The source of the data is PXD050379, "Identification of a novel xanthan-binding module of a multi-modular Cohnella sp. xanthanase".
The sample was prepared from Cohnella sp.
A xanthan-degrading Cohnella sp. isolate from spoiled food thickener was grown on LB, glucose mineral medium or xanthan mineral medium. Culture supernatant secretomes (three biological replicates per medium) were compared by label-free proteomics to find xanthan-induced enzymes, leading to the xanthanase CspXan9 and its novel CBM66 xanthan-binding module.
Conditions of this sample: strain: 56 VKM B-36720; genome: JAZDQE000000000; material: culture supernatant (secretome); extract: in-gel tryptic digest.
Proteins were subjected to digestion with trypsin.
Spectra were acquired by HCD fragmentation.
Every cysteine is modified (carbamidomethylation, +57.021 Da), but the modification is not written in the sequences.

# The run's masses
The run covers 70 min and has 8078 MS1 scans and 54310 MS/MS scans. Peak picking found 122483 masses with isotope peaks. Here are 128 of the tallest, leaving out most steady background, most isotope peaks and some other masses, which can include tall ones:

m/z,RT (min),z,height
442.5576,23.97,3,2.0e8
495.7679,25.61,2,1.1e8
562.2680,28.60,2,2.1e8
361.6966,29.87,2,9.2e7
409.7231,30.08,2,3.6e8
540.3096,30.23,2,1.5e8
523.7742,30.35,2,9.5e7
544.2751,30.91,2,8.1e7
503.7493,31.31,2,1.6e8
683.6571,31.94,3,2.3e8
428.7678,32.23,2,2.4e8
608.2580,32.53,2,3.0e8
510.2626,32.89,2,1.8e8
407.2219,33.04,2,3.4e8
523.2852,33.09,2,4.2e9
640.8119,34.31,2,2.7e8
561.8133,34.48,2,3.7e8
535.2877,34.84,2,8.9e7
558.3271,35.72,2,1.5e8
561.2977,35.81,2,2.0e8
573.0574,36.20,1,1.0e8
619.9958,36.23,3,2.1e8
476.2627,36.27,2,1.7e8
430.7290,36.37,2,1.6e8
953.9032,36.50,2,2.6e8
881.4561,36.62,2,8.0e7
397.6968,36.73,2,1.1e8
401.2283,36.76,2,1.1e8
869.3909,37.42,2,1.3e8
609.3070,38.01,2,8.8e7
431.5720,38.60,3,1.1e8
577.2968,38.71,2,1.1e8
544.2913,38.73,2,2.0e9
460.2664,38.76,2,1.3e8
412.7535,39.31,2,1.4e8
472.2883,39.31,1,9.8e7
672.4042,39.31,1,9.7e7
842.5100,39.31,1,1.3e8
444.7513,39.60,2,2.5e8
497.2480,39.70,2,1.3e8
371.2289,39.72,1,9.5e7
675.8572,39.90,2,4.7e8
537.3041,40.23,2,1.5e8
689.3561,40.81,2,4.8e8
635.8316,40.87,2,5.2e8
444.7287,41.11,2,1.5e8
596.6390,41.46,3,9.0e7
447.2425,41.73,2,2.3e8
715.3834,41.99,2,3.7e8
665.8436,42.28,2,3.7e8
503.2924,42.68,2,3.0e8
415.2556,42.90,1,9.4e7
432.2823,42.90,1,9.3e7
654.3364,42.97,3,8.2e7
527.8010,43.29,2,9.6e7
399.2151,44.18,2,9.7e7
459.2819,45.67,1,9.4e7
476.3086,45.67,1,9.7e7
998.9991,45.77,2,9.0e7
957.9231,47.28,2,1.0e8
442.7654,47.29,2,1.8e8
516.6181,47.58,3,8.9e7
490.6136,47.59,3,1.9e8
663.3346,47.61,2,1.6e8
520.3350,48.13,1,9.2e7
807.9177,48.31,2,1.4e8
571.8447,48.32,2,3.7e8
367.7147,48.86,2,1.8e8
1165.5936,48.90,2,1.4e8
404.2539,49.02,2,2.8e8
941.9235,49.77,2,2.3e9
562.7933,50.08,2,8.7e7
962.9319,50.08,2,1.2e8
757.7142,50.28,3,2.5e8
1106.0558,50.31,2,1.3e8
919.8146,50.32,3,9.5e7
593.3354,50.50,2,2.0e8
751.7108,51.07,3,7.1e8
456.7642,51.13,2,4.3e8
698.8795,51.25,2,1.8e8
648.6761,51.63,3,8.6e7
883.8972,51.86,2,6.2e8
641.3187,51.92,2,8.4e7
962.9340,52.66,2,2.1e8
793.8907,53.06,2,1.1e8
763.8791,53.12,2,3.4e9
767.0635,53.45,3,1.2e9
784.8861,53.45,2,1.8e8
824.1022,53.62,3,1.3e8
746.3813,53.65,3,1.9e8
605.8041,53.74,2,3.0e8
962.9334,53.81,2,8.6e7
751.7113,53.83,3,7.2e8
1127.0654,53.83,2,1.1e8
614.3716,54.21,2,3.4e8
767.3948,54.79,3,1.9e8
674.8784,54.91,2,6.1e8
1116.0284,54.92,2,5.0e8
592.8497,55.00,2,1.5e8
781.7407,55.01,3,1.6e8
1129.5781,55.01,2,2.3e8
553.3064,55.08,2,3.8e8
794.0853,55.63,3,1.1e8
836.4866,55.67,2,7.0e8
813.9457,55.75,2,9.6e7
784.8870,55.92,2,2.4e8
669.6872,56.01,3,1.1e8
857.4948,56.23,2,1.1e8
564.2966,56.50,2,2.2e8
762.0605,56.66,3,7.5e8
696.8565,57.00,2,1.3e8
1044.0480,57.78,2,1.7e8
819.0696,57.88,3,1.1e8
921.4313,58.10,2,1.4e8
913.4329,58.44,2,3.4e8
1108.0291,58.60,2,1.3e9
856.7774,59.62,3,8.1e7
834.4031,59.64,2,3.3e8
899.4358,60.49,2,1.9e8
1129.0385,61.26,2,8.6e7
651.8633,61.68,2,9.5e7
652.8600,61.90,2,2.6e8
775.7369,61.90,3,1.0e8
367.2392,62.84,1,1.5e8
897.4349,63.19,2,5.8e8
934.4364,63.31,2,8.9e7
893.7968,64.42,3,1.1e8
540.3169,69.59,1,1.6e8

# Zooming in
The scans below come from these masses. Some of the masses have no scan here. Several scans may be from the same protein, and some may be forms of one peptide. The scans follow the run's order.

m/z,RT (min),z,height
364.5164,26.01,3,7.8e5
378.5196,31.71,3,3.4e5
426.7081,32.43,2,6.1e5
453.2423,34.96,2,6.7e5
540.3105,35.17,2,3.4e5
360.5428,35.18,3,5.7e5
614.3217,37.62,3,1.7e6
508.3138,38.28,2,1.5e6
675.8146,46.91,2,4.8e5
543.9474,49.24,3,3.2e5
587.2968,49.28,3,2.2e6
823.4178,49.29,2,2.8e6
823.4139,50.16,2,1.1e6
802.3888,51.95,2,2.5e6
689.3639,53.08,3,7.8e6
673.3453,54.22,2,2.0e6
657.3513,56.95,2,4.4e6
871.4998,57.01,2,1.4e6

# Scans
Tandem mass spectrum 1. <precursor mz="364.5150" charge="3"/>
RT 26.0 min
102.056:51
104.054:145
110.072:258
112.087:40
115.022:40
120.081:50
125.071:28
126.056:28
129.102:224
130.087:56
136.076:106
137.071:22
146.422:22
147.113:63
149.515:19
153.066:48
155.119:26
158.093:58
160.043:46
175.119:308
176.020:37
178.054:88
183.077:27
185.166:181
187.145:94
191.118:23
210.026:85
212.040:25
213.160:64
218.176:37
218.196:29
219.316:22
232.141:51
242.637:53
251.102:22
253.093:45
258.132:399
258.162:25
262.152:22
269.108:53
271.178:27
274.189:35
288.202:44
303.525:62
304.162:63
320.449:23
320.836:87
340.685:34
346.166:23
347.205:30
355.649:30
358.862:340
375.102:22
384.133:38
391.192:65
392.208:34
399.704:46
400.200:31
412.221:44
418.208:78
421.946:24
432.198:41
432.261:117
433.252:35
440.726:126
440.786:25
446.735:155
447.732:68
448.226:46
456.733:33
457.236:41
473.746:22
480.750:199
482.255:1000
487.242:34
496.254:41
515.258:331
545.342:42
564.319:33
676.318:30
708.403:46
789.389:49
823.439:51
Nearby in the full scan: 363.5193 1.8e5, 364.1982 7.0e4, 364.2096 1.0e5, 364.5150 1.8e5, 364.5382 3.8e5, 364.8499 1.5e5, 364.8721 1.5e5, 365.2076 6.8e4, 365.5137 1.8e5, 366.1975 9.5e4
Peak annotations: 175.119 (y1); 304.162 (y2); 432.261 (y3); 545.342 (y4); 708.403 (y5); 823.439 (y6); 412.221 (y6++); 480.750 (y7++); 320.836 (y7+++); 269.108 (b2); 384.133 (b3); 158.093 (y1-NH3); 102.056 (Imm-E); 104.054 (Imm-M); 110.072 (Imm-H); 112.087 (Imm-R-NH3); 136.076 (Imm-Y)
Peptide: MHDYIKER, 99%

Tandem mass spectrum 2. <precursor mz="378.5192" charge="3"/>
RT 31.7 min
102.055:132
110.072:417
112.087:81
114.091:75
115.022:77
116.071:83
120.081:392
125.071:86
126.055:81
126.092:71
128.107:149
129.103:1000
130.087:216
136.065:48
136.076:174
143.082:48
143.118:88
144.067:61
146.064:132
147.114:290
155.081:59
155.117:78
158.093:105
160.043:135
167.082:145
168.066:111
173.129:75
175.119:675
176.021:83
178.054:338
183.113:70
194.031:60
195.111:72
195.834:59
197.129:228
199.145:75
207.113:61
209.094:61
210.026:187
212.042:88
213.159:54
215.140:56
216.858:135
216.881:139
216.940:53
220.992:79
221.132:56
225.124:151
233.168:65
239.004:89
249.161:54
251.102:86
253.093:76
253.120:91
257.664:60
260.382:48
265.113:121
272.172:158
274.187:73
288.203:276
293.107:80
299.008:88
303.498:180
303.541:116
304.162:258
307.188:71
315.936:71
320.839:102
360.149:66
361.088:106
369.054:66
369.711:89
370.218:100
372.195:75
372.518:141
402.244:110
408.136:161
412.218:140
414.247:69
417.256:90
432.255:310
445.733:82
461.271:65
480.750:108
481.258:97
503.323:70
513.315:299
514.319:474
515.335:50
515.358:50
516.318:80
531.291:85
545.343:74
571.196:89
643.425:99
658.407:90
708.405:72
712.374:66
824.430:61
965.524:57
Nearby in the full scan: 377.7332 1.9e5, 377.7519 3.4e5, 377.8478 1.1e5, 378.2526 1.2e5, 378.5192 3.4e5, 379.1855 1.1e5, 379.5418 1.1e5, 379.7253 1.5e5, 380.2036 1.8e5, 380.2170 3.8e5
Relative to scan 1, the neutral mass is about 42.01 Da heavier. The peaks in common include that scan's y1, y2, y3, y4, y5, y6++ and y7++.
Peak annotations: 175.119 (y1); 304.162 (y2); 432.255 (y3); 545.343 (y4); 708.405 (y5); 412.218 (y6++); 480.750 (y7++); 158.093 (y1-NH3); 414.247 (y3-H2O); 293.107 (b2-H2O); 408.136 (b3-H2O); 571.196 (b4-H2O); 146.064 (a1); 372.518 (precursor-H2O+++); 102.055 (Imm-E); 110.072 (Imm-H); 112.087 (Imm-R-NH3); 136.076 (Imm-Y)
Peptide: [Acetyl]-MHDYIKER, 99%

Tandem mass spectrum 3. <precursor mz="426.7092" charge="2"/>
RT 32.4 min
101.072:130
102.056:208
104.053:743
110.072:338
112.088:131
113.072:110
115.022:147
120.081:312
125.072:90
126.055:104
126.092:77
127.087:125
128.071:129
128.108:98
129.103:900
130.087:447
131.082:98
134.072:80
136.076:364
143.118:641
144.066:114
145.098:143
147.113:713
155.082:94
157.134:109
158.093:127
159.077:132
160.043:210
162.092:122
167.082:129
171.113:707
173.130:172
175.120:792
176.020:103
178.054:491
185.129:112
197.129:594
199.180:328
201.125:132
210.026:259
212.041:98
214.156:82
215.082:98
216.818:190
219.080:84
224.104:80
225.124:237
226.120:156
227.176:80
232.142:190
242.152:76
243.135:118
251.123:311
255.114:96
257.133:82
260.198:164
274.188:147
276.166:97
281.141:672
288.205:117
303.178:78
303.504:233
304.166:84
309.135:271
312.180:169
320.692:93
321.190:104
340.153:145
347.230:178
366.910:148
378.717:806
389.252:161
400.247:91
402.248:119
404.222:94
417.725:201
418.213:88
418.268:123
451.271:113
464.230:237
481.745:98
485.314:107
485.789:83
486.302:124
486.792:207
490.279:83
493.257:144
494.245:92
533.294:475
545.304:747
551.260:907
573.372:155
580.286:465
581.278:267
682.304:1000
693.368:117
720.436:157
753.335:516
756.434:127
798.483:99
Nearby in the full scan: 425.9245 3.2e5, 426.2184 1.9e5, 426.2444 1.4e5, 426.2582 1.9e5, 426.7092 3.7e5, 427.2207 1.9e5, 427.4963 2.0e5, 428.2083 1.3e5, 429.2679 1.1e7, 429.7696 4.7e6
Peak annotations: 175.120 (y1); 232.142 (y2); 464.230 (y4); 551.260 (y5); 682.304 (y6); 753.335 (y7); 171.113 (b2); 158.093 (y1-NH3); 224.104 (y4-NH3++); 143.118 (a2); 104.053 (Imm-M); 112.088 (Imm-R-NH3)
Peptide: VAMSMTGR, 99%

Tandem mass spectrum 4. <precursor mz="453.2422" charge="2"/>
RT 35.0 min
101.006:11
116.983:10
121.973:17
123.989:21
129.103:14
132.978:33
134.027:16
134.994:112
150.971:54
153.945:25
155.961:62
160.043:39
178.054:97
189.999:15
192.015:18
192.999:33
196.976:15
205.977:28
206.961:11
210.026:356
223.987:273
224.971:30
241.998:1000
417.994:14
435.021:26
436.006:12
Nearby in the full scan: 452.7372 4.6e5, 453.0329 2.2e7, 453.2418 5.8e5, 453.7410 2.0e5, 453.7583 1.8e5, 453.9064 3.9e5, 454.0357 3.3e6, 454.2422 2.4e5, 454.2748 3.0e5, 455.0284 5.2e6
Peak annotations: 129.103 (y1-H2O)
Peptide: AMQTVLDK, 50%

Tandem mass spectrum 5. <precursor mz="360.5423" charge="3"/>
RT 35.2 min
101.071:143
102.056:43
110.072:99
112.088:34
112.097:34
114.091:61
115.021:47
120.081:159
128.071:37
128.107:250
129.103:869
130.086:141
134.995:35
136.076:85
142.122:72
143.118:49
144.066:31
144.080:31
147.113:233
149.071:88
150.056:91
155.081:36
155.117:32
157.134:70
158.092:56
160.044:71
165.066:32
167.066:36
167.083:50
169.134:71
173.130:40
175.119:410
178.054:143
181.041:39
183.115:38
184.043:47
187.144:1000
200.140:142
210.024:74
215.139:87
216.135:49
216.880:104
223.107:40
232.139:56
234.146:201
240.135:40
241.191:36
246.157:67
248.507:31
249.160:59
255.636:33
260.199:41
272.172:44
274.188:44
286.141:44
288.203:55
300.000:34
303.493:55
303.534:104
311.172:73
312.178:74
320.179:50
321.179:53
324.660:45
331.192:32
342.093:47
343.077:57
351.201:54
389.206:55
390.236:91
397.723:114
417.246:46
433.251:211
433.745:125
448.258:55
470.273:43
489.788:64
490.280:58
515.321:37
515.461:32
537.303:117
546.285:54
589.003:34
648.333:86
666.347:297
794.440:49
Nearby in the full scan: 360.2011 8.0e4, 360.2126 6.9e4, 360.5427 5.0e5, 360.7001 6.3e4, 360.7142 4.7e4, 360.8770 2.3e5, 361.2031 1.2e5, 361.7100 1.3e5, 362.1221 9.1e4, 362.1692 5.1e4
Peak annotations: 147.113 (y1); 234.146 (y2); 390.236 (y4); 537.303 (y5); 666.347 (y6); 794.440 (y7); 397.723 (y7++); 433.251 (y8++); 489.788 (y9++); 215.139 (b2); 129.103 (y1-H2O); 130.086 (y1-NH3); 216.135 (y2-H2O); 648.333 (y6-H2O); 389.206 (y7-NH3++); 187.144 (a2); 102.056 (Imm-E); 120.081 (Imm-F)
Peptide: TIAKEFGVSK, 99%

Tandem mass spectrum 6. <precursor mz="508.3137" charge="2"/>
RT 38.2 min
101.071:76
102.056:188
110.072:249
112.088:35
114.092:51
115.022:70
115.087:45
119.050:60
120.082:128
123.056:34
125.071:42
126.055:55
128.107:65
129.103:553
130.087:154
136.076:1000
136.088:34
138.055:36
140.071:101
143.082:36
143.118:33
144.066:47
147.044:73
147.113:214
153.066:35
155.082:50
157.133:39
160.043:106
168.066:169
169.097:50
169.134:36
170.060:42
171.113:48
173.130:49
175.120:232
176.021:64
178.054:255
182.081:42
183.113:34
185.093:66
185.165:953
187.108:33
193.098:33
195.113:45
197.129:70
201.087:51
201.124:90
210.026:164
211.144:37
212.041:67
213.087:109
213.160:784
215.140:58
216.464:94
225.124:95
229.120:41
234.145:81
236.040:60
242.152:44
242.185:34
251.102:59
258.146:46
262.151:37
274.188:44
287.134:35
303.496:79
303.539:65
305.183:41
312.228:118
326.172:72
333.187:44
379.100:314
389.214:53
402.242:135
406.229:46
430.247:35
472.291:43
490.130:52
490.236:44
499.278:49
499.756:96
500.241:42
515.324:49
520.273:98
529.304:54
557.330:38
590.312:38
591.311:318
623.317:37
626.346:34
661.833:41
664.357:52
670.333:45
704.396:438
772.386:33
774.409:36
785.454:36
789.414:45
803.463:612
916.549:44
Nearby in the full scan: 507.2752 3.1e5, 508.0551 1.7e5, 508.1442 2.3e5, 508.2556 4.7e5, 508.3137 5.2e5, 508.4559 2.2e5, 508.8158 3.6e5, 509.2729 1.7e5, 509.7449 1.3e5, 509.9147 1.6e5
Peak annotations: 147.113 (y1); 234.145 (y2); 305.183 (y3); 406.229 (y4); 520.273 (y5); 591.311 (y6); 704.396 (y7); 803.463 (y8); 916.549 (y9); 213.160 (b2); 312.228 (b3); 129.103 (y1-H2O); 130.087 (y1-NH3); 785.454 (y8-H2O); 185.165 (a2); 287.134 (int(ANT))
Peptide: VLVIANTASK, 99%

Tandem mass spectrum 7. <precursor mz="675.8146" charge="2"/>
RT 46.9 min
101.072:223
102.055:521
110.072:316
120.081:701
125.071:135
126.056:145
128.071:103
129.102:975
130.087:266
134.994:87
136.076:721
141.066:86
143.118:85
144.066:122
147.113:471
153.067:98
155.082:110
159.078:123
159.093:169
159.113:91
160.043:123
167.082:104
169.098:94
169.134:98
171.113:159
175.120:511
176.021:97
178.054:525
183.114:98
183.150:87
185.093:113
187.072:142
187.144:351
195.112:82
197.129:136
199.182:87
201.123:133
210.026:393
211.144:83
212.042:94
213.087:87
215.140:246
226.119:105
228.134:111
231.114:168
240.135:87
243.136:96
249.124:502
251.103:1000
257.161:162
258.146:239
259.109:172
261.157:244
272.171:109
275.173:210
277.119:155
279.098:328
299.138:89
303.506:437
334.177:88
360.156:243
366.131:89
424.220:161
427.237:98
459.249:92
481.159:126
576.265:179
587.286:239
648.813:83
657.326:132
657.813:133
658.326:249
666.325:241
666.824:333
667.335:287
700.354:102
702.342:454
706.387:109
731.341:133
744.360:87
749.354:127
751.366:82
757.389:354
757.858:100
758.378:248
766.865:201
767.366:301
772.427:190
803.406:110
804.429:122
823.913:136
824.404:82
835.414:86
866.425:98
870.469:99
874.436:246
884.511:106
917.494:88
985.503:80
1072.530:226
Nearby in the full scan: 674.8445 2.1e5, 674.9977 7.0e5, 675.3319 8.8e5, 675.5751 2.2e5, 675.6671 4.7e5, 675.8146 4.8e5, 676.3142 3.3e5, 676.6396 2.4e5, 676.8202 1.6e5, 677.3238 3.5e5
Peak annotations: 147.113 (y1); 261.157 (y2); 424.220 (y3); 587.286 (y4); 757.389 (y6); 870.469 (y7); 985.503 (y8); 1072.530 (y9); 279.098 (b2); 366.131 (b3); 481.159 (b4); 129.102 (y1-H2O); 130.087 (y1-NH3); 251.103 (a2); 334.177 (int(AVY)); 136.076 (Imm-Y)
Peptide: DYSDIAVYYNK, 99%

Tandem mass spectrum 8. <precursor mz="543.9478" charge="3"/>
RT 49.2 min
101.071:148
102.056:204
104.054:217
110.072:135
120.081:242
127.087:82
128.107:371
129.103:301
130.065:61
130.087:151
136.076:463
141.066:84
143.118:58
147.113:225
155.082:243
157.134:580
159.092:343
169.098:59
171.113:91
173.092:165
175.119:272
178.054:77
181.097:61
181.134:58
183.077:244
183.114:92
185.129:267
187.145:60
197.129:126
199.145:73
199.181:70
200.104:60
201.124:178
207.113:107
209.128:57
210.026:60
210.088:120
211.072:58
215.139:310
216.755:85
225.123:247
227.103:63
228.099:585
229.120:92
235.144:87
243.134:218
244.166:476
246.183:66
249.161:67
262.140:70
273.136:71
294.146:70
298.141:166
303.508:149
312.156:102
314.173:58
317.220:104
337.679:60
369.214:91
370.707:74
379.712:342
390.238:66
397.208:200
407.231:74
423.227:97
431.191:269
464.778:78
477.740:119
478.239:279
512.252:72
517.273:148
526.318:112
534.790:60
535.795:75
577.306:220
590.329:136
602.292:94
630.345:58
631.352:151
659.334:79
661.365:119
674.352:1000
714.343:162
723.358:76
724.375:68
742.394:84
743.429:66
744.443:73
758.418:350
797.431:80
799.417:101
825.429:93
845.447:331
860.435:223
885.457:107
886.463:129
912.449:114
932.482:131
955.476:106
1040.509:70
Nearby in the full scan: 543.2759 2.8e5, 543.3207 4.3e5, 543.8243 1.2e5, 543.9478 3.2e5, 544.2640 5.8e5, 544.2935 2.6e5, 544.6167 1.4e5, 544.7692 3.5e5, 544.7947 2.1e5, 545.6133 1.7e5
Peak annotations: 147.113 (y1); 262.140 (y2); 390.238 (y3); 797.431 (y6); 912.449 (y7); 1040.509 (y8); 602.292 (y9++); 723.358 (y11++); 185.129 (b2); 314.173 (b3); 590.329 (b5); 129.103 (y1-H2O); 130.087 (y1-NH3); 512.252 (y8-NH3++); 714.343 (y11-H2O++); 157.134 (a2); 101.071 (Imm-Q); 102.056 (Imm-E); 104.054 (Imm-M); 136.076 (Imm-Y)
Peptide: ALELYQDMYLKDK, 99%

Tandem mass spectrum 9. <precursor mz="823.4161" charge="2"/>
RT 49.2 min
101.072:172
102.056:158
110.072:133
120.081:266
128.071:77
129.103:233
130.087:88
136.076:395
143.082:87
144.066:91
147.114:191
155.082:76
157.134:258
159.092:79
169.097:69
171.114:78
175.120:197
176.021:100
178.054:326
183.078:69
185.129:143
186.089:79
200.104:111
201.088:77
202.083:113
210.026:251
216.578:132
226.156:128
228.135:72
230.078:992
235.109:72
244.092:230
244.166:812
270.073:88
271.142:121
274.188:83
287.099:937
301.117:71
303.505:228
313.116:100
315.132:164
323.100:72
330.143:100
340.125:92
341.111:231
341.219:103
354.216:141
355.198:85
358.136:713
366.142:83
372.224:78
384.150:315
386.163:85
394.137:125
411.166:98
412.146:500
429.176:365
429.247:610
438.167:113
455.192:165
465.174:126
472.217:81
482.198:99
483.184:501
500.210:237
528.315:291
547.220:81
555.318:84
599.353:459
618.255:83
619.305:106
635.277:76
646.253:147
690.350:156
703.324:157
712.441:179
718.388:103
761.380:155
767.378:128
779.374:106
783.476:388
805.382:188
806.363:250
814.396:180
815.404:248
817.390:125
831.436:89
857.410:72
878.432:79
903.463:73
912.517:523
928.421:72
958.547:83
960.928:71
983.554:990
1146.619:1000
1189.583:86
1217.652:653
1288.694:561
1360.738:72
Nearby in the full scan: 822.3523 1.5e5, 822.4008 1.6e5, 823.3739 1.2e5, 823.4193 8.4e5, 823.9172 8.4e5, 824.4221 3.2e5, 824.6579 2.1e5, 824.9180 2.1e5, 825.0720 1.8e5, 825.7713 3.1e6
Peak annotations: 147.114 (y1); 244.166 (y2); 372.224 (y3); 429.247 (y4); 528.315 (y5); 599.353 (y6); 712.441 (y7); 783.476 (y8); 912.517 (y9); 983.554 (y10); 1146.619 (y11); 1217.652 (y12); 1288.694 (y13); 230.078 (b2); 287.099 (b3); 358.136 (b4); 429.176 (b5); 500.210 (b6); 129.103 (y1-H2O); 130.087 (y1-NH3); 226.156 (y2-H2O); 354.216 (y3-H2O); 355.198 (y3-NH3); 270.073 (b3-NH3); 340.125 (b4-H2O); 341.111 (b4-NH3); 411.166 (b5-H2O); 412.146 (b5-NH3); 482.198 (b6-H2O); 483.184 (b6-NH3); 646.253 (b7-NH3); 202.083 (a2); 330.143 (a4); 472.217 (a6); 143.082 (int(AA)); 157.134 (int(AL-CO)); 171.114 (int(AV)); 183.078 (int(AE-H2O)); 185.129 (int(AL)); 186.089 (int(GQ)); 200.104 (int(GAA)); 201.088 (int(AE)); 228.135 (int(AVG)); 235.109 (int(AY)); 244.092 (int(DGA)); 271.142 (int(GAAA)); 315.132 (int(DGAA)); 341.219 (int(LAVG)); 101.072 (Imm-Q); 102.056 (Imm-E); 136.076 (Imm-Y)
Peptide: NDGAAAYAEALAVGQPK, 99%

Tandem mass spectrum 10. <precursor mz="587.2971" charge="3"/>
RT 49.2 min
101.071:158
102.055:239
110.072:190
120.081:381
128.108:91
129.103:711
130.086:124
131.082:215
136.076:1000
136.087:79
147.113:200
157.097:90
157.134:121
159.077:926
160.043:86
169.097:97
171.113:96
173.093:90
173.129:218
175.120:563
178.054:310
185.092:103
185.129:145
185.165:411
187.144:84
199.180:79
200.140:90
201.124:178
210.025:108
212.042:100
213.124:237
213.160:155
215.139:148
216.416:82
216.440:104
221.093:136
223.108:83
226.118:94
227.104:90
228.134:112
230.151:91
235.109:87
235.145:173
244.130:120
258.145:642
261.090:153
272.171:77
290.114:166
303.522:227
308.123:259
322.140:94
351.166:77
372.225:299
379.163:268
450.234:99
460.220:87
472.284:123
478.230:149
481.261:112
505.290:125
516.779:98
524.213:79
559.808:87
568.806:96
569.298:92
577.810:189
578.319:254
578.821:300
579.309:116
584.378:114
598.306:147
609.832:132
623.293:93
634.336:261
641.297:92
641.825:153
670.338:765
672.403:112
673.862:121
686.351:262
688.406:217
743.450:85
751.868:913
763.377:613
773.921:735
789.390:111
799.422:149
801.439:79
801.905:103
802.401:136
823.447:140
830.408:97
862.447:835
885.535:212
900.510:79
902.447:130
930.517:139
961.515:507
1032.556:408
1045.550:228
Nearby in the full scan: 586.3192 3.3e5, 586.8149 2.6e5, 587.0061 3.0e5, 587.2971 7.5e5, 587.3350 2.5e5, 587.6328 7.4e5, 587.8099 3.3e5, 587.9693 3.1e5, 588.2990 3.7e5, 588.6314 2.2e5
Peak annotations: 175.120 (y1); 505.290 (y4); 634.336 (y5); 763.377 (y6); 862.447 (y7); 961.515 (y8); 481.261 (y8++); 1032.556 (y9); 516.779 (y9++); 598.306 (y10++); 641.825 (y11++); 670.338 (y12++); 751.868 (y13++); 159.077 (b2); 258.145 (b3); 478.230 (b5); 460.220 (b5-H2O); 131.082 (a2); 230.151 (a3); 450.234 (a5); 129.103 (int(GV-CO)); 157.097 (int(GV)); 171.113 (int(AV)); 200.140 (int(AK)); 221.093 (int(YG)); 235.109 (int(YA)); 261.090 (int(EM)); 290.114 (int(YGS-H2O)); 308.123 (int(YGS)); 322.140 (int(SYA)); 379.163 (int(GSYA)); 102.055 (Imm-E); 136.076 (Imm-Y)
Peptide: TGVYGSYAVVEEMAKR, 99%

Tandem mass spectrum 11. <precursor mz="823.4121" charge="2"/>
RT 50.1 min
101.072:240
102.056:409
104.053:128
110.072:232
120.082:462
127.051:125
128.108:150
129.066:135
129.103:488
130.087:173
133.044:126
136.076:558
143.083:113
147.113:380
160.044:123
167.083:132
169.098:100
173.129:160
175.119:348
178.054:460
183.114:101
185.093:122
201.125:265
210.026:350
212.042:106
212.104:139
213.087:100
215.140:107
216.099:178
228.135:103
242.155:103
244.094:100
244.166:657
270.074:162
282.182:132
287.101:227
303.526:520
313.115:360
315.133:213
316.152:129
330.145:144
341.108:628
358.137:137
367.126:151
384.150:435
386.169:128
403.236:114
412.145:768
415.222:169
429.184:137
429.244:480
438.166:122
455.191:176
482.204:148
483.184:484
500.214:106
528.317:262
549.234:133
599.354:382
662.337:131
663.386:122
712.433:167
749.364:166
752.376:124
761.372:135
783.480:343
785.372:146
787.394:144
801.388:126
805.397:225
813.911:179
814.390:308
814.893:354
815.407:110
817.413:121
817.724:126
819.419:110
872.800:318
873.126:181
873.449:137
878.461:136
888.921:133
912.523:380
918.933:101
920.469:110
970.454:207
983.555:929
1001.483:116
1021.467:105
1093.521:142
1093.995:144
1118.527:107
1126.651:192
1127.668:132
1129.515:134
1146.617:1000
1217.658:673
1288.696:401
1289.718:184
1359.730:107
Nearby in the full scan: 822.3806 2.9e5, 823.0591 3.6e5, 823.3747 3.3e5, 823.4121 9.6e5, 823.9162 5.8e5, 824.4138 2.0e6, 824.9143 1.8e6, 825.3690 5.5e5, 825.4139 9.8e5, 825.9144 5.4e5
Same precursor as scan 9. The peaks in common include that scan's y6, y7, y8, y9, y10, y11, y12 and y13.
Peak annotations: 147.113 (y1); 244.166 (y2); 429.244 (y4); 528.317 (y5); 599.354 (y6); 712.433 (y7); 783.480 (y8); 912.523 (y9); 983.555 (y10); 1146.617 (y11); 1217.658 (y12); 1288.696 (y13); 1359.730 (y14); 287.101 (b3); 358.137 (b4); 500.214 (b6); 1118.527 (b12); 129.103 (y1-H2O); 130.087 (y1-NH3); 270.074 (b3-NH3); 341.108 (b4-NH3); 412.145 (b5-NH3); 482.204 (b6-H2O); 483.184 (b6-NH3); 330.145 (a4); 814.893 (precursor-NH3++); 129.066 (int(GA)); 143.083 (int(AA)); 228.135 (int(AVG)); 244.094 (int(DGA)); 315.133 (int(DGAA)); 101.072 (Imm-Q); 102.056 (Imm-E); 136.076 (Imm-Y)
Peptide: NDGAAAYAEALAVGQPK, 99%

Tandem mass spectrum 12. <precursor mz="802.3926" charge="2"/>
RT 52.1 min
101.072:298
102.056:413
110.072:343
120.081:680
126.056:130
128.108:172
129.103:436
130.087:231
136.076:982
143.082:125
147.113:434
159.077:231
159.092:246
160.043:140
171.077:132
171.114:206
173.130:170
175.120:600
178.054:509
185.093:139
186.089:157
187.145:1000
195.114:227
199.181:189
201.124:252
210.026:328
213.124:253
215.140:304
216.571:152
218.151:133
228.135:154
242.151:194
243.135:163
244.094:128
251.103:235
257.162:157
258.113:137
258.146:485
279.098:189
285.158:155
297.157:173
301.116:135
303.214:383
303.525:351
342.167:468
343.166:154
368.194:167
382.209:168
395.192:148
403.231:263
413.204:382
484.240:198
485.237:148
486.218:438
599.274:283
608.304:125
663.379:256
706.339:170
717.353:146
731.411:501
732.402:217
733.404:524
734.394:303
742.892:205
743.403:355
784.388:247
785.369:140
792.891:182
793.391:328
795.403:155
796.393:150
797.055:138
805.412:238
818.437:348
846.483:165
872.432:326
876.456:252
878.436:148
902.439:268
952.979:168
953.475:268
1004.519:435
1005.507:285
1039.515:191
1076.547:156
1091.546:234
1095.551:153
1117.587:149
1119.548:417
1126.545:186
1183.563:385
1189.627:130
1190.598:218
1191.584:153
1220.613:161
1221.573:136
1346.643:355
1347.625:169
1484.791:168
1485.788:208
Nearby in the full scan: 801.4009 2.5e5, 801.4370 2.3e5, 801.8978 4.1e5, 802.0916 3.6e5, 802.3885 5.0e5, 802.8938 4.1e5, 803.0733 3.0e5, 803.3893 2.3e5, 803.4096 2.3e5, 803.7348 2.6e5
Against scan 10, the neutral mass is about 156.10 Da lighter. Shared peaks include that scan's b2 and b3. Moved by the same mass: scan 10's y7 to 706.339 (y6 here), y8 to 805.412 (y7 here), y9 to 876.456 (y8 here).
Peak annotations: 147.113 (y1); 218.151 (y2); 706.339 (y6); 805.412 (y7); 876.456 (y8); 1039.515 (y9); 1183.563 (y11); 1346.643 (y12); 159.077 (b2); 258.146 (b3); 1126.545 (b11); 129.103 (y1-H2O); 130.087 (y1-NH3); 201.124 (y2-NH3); 793.391 (precursor-H2O++); 102.056 (Imm-E); 136.076 (Imm-Y)
Peptide: TGVYGSYAVVEEMAK, 99%

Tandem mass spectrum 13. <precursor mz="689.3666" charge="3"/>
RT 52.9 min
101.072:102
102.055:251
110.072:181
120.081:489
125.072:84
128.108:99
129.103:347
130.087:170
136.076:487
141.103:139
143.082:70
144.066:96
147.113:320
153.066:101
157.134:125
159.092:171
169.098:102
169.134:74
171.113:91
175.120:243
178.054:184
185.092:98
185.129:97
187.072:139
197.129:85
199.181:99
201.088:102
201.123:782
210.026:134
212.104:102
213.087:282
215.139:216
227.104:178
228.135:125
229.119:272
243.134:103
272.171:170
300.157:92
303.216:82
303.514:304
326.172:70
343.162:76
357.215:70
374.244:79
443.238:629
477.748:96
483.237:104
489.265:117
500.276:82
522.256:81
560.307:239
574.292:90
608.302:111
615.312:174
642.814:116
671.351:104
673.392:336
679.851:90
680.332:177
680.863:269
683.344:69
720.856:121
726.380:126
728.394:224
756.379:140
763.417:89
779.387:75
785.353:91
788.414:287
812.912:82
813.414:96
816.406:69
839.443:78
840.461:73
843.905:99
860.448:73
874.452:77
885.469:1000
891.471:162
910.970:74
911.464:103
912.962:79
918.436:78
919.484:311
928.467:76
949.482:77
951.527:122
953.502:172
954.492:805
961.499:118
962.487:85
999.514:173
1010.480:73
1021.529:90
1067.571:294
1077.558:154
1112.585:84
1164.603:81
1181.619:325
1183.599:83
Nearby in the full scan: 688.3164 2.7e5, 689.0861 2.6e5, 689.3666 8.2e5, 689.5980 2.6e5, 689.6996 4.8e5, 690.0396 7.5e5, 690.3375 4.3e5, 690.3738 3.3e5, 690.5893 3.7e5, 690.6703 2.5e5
Peak annotations: 147.113 (y1); 374.244 (y3); 489.265 (y4); 560.307 (y5); 673.392 (y6); 788.414 (y7); 885.469 (y8); 443.238 (y8++); 999.514 (y9); 1112.585 (y10); 726.380 (y13++); 919.484 (y16++); 229.119 (b2); 615.312 (b5); 728.394 (b6); 954.492 (b8); 477.748 (b8++); 1067.571 (b9); 1181.619 (b10); 910.970 (b16++); 129.103 (y1-H2O); 130.087 (y1-NH3); 357.215 (y3-NH3); 860.448 (y15-NH3++); 1164.603 (b10-NH3); 201.123 (a2); 157.134 (int(LA-CO)); 185.092 (int(PD-CO)); 185.129 (int(LA)); 187.072 (int(AD)); 197.129 (int(LT-H2O)); 212.104 (int(NP)); 213.087 (int(PD)); 215.139 (int(LT)); 227.104 (int(PE)); 228.135 (int(IN)); 243.134 (int(EI)); 300.157 (int(DLA)); 326.172 (int(PDL)); 343.162 (int(DQV)); 101.072 (Imm-Q); 102.055 (Imm-E); 911.464 (b16++ isotope)
Peptide: DLTERLPEINPDLADQVK, 99%

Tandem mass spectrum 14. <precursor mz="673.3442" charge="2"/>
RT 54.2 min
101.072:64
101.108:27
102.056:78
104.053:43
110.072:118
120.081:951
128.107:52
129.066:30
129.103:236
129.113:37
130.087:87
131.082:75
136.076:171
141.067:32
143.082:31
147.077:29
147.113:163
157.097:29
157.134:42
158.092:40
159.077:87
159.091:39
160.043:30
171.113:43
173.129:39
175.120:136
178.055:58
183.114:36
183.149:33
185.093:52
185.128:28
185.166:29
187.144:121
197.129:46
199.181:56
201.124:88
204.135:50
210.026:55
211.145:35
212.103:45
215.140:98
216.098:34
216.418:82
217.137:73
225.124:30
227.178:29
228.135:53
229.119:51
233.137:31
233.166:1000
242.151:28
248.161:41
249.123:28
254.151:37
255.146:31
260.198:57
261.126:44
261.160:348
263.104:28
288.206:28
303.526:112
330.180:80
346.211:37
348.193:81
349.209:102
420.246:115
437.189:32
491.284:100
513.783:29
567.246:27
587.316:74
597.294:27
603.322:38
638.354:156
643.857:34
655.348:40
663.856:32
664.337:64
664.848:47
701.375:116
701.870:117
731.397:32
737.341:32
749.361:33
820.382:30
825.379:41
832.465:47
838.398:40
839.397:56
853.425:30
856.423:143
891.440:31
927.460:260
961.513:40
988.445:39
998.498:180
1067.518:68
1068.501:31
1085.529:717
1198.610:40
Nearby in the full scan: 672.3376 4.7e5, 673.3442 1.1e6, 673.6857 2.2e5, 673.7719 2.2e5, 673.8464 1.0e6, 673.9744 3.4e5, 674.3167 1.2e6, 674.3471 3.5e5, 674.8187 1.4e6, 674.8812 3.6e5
Peak annotations: 147.113 (y1); 248.161 (y2); 349.209 (y3); 420.246 (y4); 491.284 (y5); 638.354 (y6); 856.423 (y7); 927.460 (y8); 998.498 (y9); 1085.529 (y10); 1198.610 (y11); 261.160 (b2); 348.193 (b3); 129.103 (y1-H2O); 130.087 (y1-NH3); 839.397 (y7-NH3); 1067.518 (y10-H2O); 1068.501 (y10-NH3); 330.180 (b3-H2O); 233.166 (a2); 664.337 (precursor-H2O++); 131.082 (int(SA-CO)); 141.067 (int(SA-H2O)); 143.082 (int(AA)); 159.077 (int(SA)); 173.129 (int(LS-CO)); 183.114 (int(LS-H2O)); 201.124 (int(LS)); 101.108 (Imm-K); 120.081 (Imm-F); 159.091 (Imm-W)
Peptide: FLSAAW[Dioxidation]FAATTK, 90%

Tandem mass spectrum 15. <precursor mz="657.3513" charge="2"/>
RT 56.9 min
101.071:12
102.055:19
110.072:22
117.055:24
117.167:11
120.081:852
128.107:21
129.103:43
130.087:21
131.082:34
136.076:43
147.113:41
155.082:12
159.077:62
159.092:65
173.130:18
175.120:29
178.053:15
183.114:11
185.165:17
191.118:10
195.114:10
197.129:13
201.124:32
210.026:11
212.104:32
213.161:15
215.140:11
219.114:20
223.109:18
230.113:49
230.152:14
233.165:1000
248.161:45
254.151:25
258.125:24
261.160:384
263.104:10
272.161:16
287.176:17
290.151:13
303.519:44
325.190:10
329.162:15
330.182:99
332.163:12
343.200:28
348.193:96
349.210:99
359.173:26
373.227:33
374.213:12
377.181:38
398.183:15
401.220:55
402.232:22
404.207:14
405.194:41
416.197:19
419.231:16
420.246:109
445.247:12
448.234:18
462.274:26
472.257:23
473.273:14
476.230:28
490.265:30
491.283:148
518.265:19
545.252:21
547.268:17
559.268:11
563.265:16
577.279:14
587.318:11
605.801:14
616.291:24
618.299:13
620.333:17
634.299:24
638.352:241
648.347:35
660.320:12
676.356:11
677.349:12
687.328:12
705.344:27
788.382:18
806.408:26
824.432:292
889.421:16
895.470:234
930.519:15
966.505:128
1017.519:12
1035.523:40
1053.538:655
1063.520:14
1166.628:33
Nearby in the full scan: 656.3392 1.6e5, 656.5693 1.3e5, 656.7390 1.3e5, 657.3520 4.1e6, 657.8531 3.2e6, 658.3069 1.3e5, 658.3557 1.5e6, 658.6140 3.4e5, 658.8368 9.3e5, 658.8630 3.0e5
Relative to scan 14, this peptide measures about 31.99 Da lighter. The peaks in common include that scan's b2, b3, y1, y2, y3, y4, y5 and y6. Moved by the same mass: scan 14's y7 to 824.432, y8 to 895.470, y9 to 966.505, y10 to 1053.538, y11 to 1166.628.
Peak annotations: 147.113 (y1); 248.161 (y2); 349.210 (y3); 420.246 (y4); 491.283 (y5); 638.352 (y6); 824.432 (y7); 895.470 (y8); 448.234 (y8++); 966.505 (y9); 1053.538 (y10); 1166.628 (y11); 261.160 (b2); 348.193 (b3); 419.231 (b4); 490.265 (b5); 129.103 (y1-H2O); 130.087 (y1-NH3); 230.152 (y2-H2O); 402.232 (y4-H2O); 473.273 (y5-H2O); 404.207 (y7-NH3++); 1035.523 (y10-H2O); 518.265 (y10-H2O++); 330.182 (b3-H2O); 401.220 (b4-H2O); 472.257 (b5-H2O); 233.165 (a2); 462.274 (a5); 648.347 (precursor-H2O++); 131.082 (int(SA-CO)); 159.077 (int(SA)); 173.130 (int(LS-CO)); 183.114 (int(LS-H2O)); 191.118 (int(FA-CO)); 201.124 (int(LS)); 212.104 (int(SAA-H2O)); 219.114 (int(FA)); 230.113 (int(SAA)); 254.151 (int(LSA-H2O)); 258.125 (int(AW)); 272.161 (int(LSA)); 290.151 (int(FAA)); 329.162 (int(AAW)); 343.200 (int(LSAA)); 405.194 (int(AWF)); 416.197 (int(SAAW)); 476.230 (int(AAWF)); 120.081 (Imm-F); 159.092 (Imm-W)
Peptide: FLSAAWFAATTK, 99%

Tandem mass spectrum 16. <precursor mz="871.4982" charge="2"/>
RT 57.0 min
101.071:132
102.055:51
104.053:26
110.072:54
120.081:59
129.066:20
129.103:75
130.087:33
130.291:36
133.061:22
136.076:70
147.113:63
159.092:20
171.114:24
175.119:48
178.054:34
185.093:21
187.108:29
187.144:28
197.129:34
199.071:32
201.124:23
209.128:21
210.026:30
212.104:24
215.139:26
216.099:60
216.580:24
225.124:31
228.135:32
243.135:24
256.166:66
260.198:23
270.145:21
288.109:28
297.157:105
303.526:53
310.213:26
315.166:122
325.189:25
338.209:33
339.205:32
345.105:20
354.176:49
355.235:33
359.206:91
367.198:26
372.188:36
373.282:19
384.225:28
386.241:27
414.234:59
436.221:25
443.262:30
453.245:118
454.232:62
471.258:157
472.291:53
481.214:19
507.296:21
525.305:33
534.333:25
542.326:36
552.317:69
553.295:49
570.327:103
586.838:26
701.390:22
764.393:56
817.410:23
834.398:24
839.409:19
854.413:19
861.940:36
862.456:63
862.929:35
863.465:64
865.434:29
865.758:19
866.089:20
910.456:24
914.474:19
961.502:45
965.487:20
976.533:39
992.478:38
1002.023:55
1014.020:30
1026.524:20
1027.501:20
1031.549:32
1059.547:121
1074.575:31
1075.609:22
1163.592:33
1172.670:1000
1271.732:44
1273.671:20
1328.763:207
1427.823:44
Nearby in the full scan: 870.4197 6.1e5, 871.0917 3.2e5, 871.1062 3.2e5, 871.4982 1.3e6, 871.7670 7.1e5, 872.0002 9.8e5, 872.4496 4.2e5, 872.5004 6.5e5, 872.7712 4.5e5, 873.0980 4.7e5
Peak annotations: 175.119 (y1); 359.206 (y3); 472.291 (y4); 764.393 (y6); 863.465 (y7); 1075.609 (y9); 1172.670 (y10); 586.838 (y10++); 1271.732 (y11); 1328.763 (y12); 1427.823 (y13); 187.108 (b2); 315.166 (b3); 414.234 (b4); 471.258 (b5); 570.327 (b6); 297.157 (b3-H2O); 453.245 (b5-H2O); 454.232 (b5-NH3); 552.317 (b6-H2O); 553.295 (b6-NH3); 386.241 (a4); 443.262 (a5); 185.093 (int(PS)); 197.129 (int(VP)); 215.139 (int(EI-CO)); 216.099 (int(SQ)); 225.124 (int(EI-H2O)); 228.135 (int(QV)); 243.135 (int(EI)); 256.166 (int(VGV)); 310.213 (int(PVI)); 372.188 (int(SQVG)); 384.225 (int(QVGV)); 701.390 (int(PVIVYE)); 101.071 (Imm-Q); 102.055 (Imm-E); 136.076 (Imm-Y)
Peptide: VSQVGVPVIVYEIPSR, 99%

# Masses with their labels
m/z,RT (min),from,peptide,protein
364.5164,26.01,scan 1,MHDYIKER,Putative DeoR family transcriptional regulator (Stage III sporulation protein D) (A0A3D9KDS2)
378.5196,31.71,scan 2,[Acetyl]-MHDYIKER,Putative DeoR family transcriptional regulator (Stage III sporulation protein D) (A0A3D9KDS2)
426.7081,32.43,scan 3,VAMSMTGR,Sugar ABC transporter substrate-binding protein (A0ABT6TSU7)
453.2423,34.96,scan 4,AMQTVLDK (uncertain),"Sugar ABC transporter substrate-binding protein (A0ABT6TSU7), if the peptide is right"
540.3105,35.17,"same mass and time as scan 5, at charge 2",TIAKEFGVSK,Putative DeoR family transcriptional regulator (Stage III sporulation protein D) (A0A3D9KDS2)
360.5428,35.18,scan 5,TIAKEFGVSK,Putative DeoR family transcriptional regulator (Stage III sporulation protein D) (A0A3D9KDS2)
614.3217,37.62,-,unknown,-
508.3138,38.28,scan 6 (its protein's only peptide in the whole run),VLVIANTASK,Glutathione peroxidase (A0ABT6TEZ1) (rests on one peptide)
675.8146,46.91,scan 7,DYSDIAVYYNK,Sugar ABC transporter substrate-binding protein (A0ABT6TSU7)
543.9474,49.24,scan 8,ALELYQDMYLKDK,Sugar ABC transporter substrate-binding protein (A0ABT6TSU7)
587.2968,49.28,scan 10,TGVYGSYAVVEEMAKR,DUF1906 domain-containing protein (A0ABT6TNW7)
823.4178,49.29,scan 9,NDGAAAYAEALAVGQPK,DUF1906 domain-containing protein (A0ABT6TNW7)
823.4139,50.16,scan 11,NDGAAAYAEALAVGQPK,DUF1906 domain-containing protein (A0ABT6TNW7)
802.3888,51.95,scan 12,TGVYGSYAVVEEMAK,DUF1906 domain-containing protein (A0ABT6TNW7)
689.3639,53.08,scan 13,DLTERLPEINPDLADQVK,Putative DeoR family transcriptional regulator (Stage III sporulation protein D) (A0A3D9KDS2)
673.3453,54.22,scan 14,FLSAAW[Dioxidation]FAATTK,DUF1906 domain-containing protein (A0ABT6TNW7)
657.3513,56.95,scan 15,FLSAAWFAATTK,DUF1906 domain-containing protein (A0ABT6TNW7)
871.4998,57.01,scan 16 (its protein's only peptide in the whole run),VSQVGVPVIVYEIPSR,dapA (rests on one peptide)

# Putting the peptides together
- Scans 1, 2, 5 and 13: 3 peptides of Putative DeoR family transcriptional regulator (Stage III sporulation protein D) (DFP98_107167, A0A3D9KDS2, Cohnella phaseoli). These scans cover residues 1-8, 25-34 and 40-57 of its 95 residues.
- Scans 3, 7 and 8: 3 peptides of Sugar ABC transporter substrate-binding protein (KB449_30945, A0ABT6TSU7, Cohnella hashimotonis). These scans cover residues 174-184, 265-277 and 299-306 of its 457 residues. Scan 4 may belong here too.
- Scans 9, 10, 11, 12, 14 and 15: 4 peptides of DUF1906 domain-containing protein (KB449_26385, A0ABT6TNW7, Cohnella hashimotonis). These scans cover residues 76-92, 128-143 and 220-231 of its 253 residues.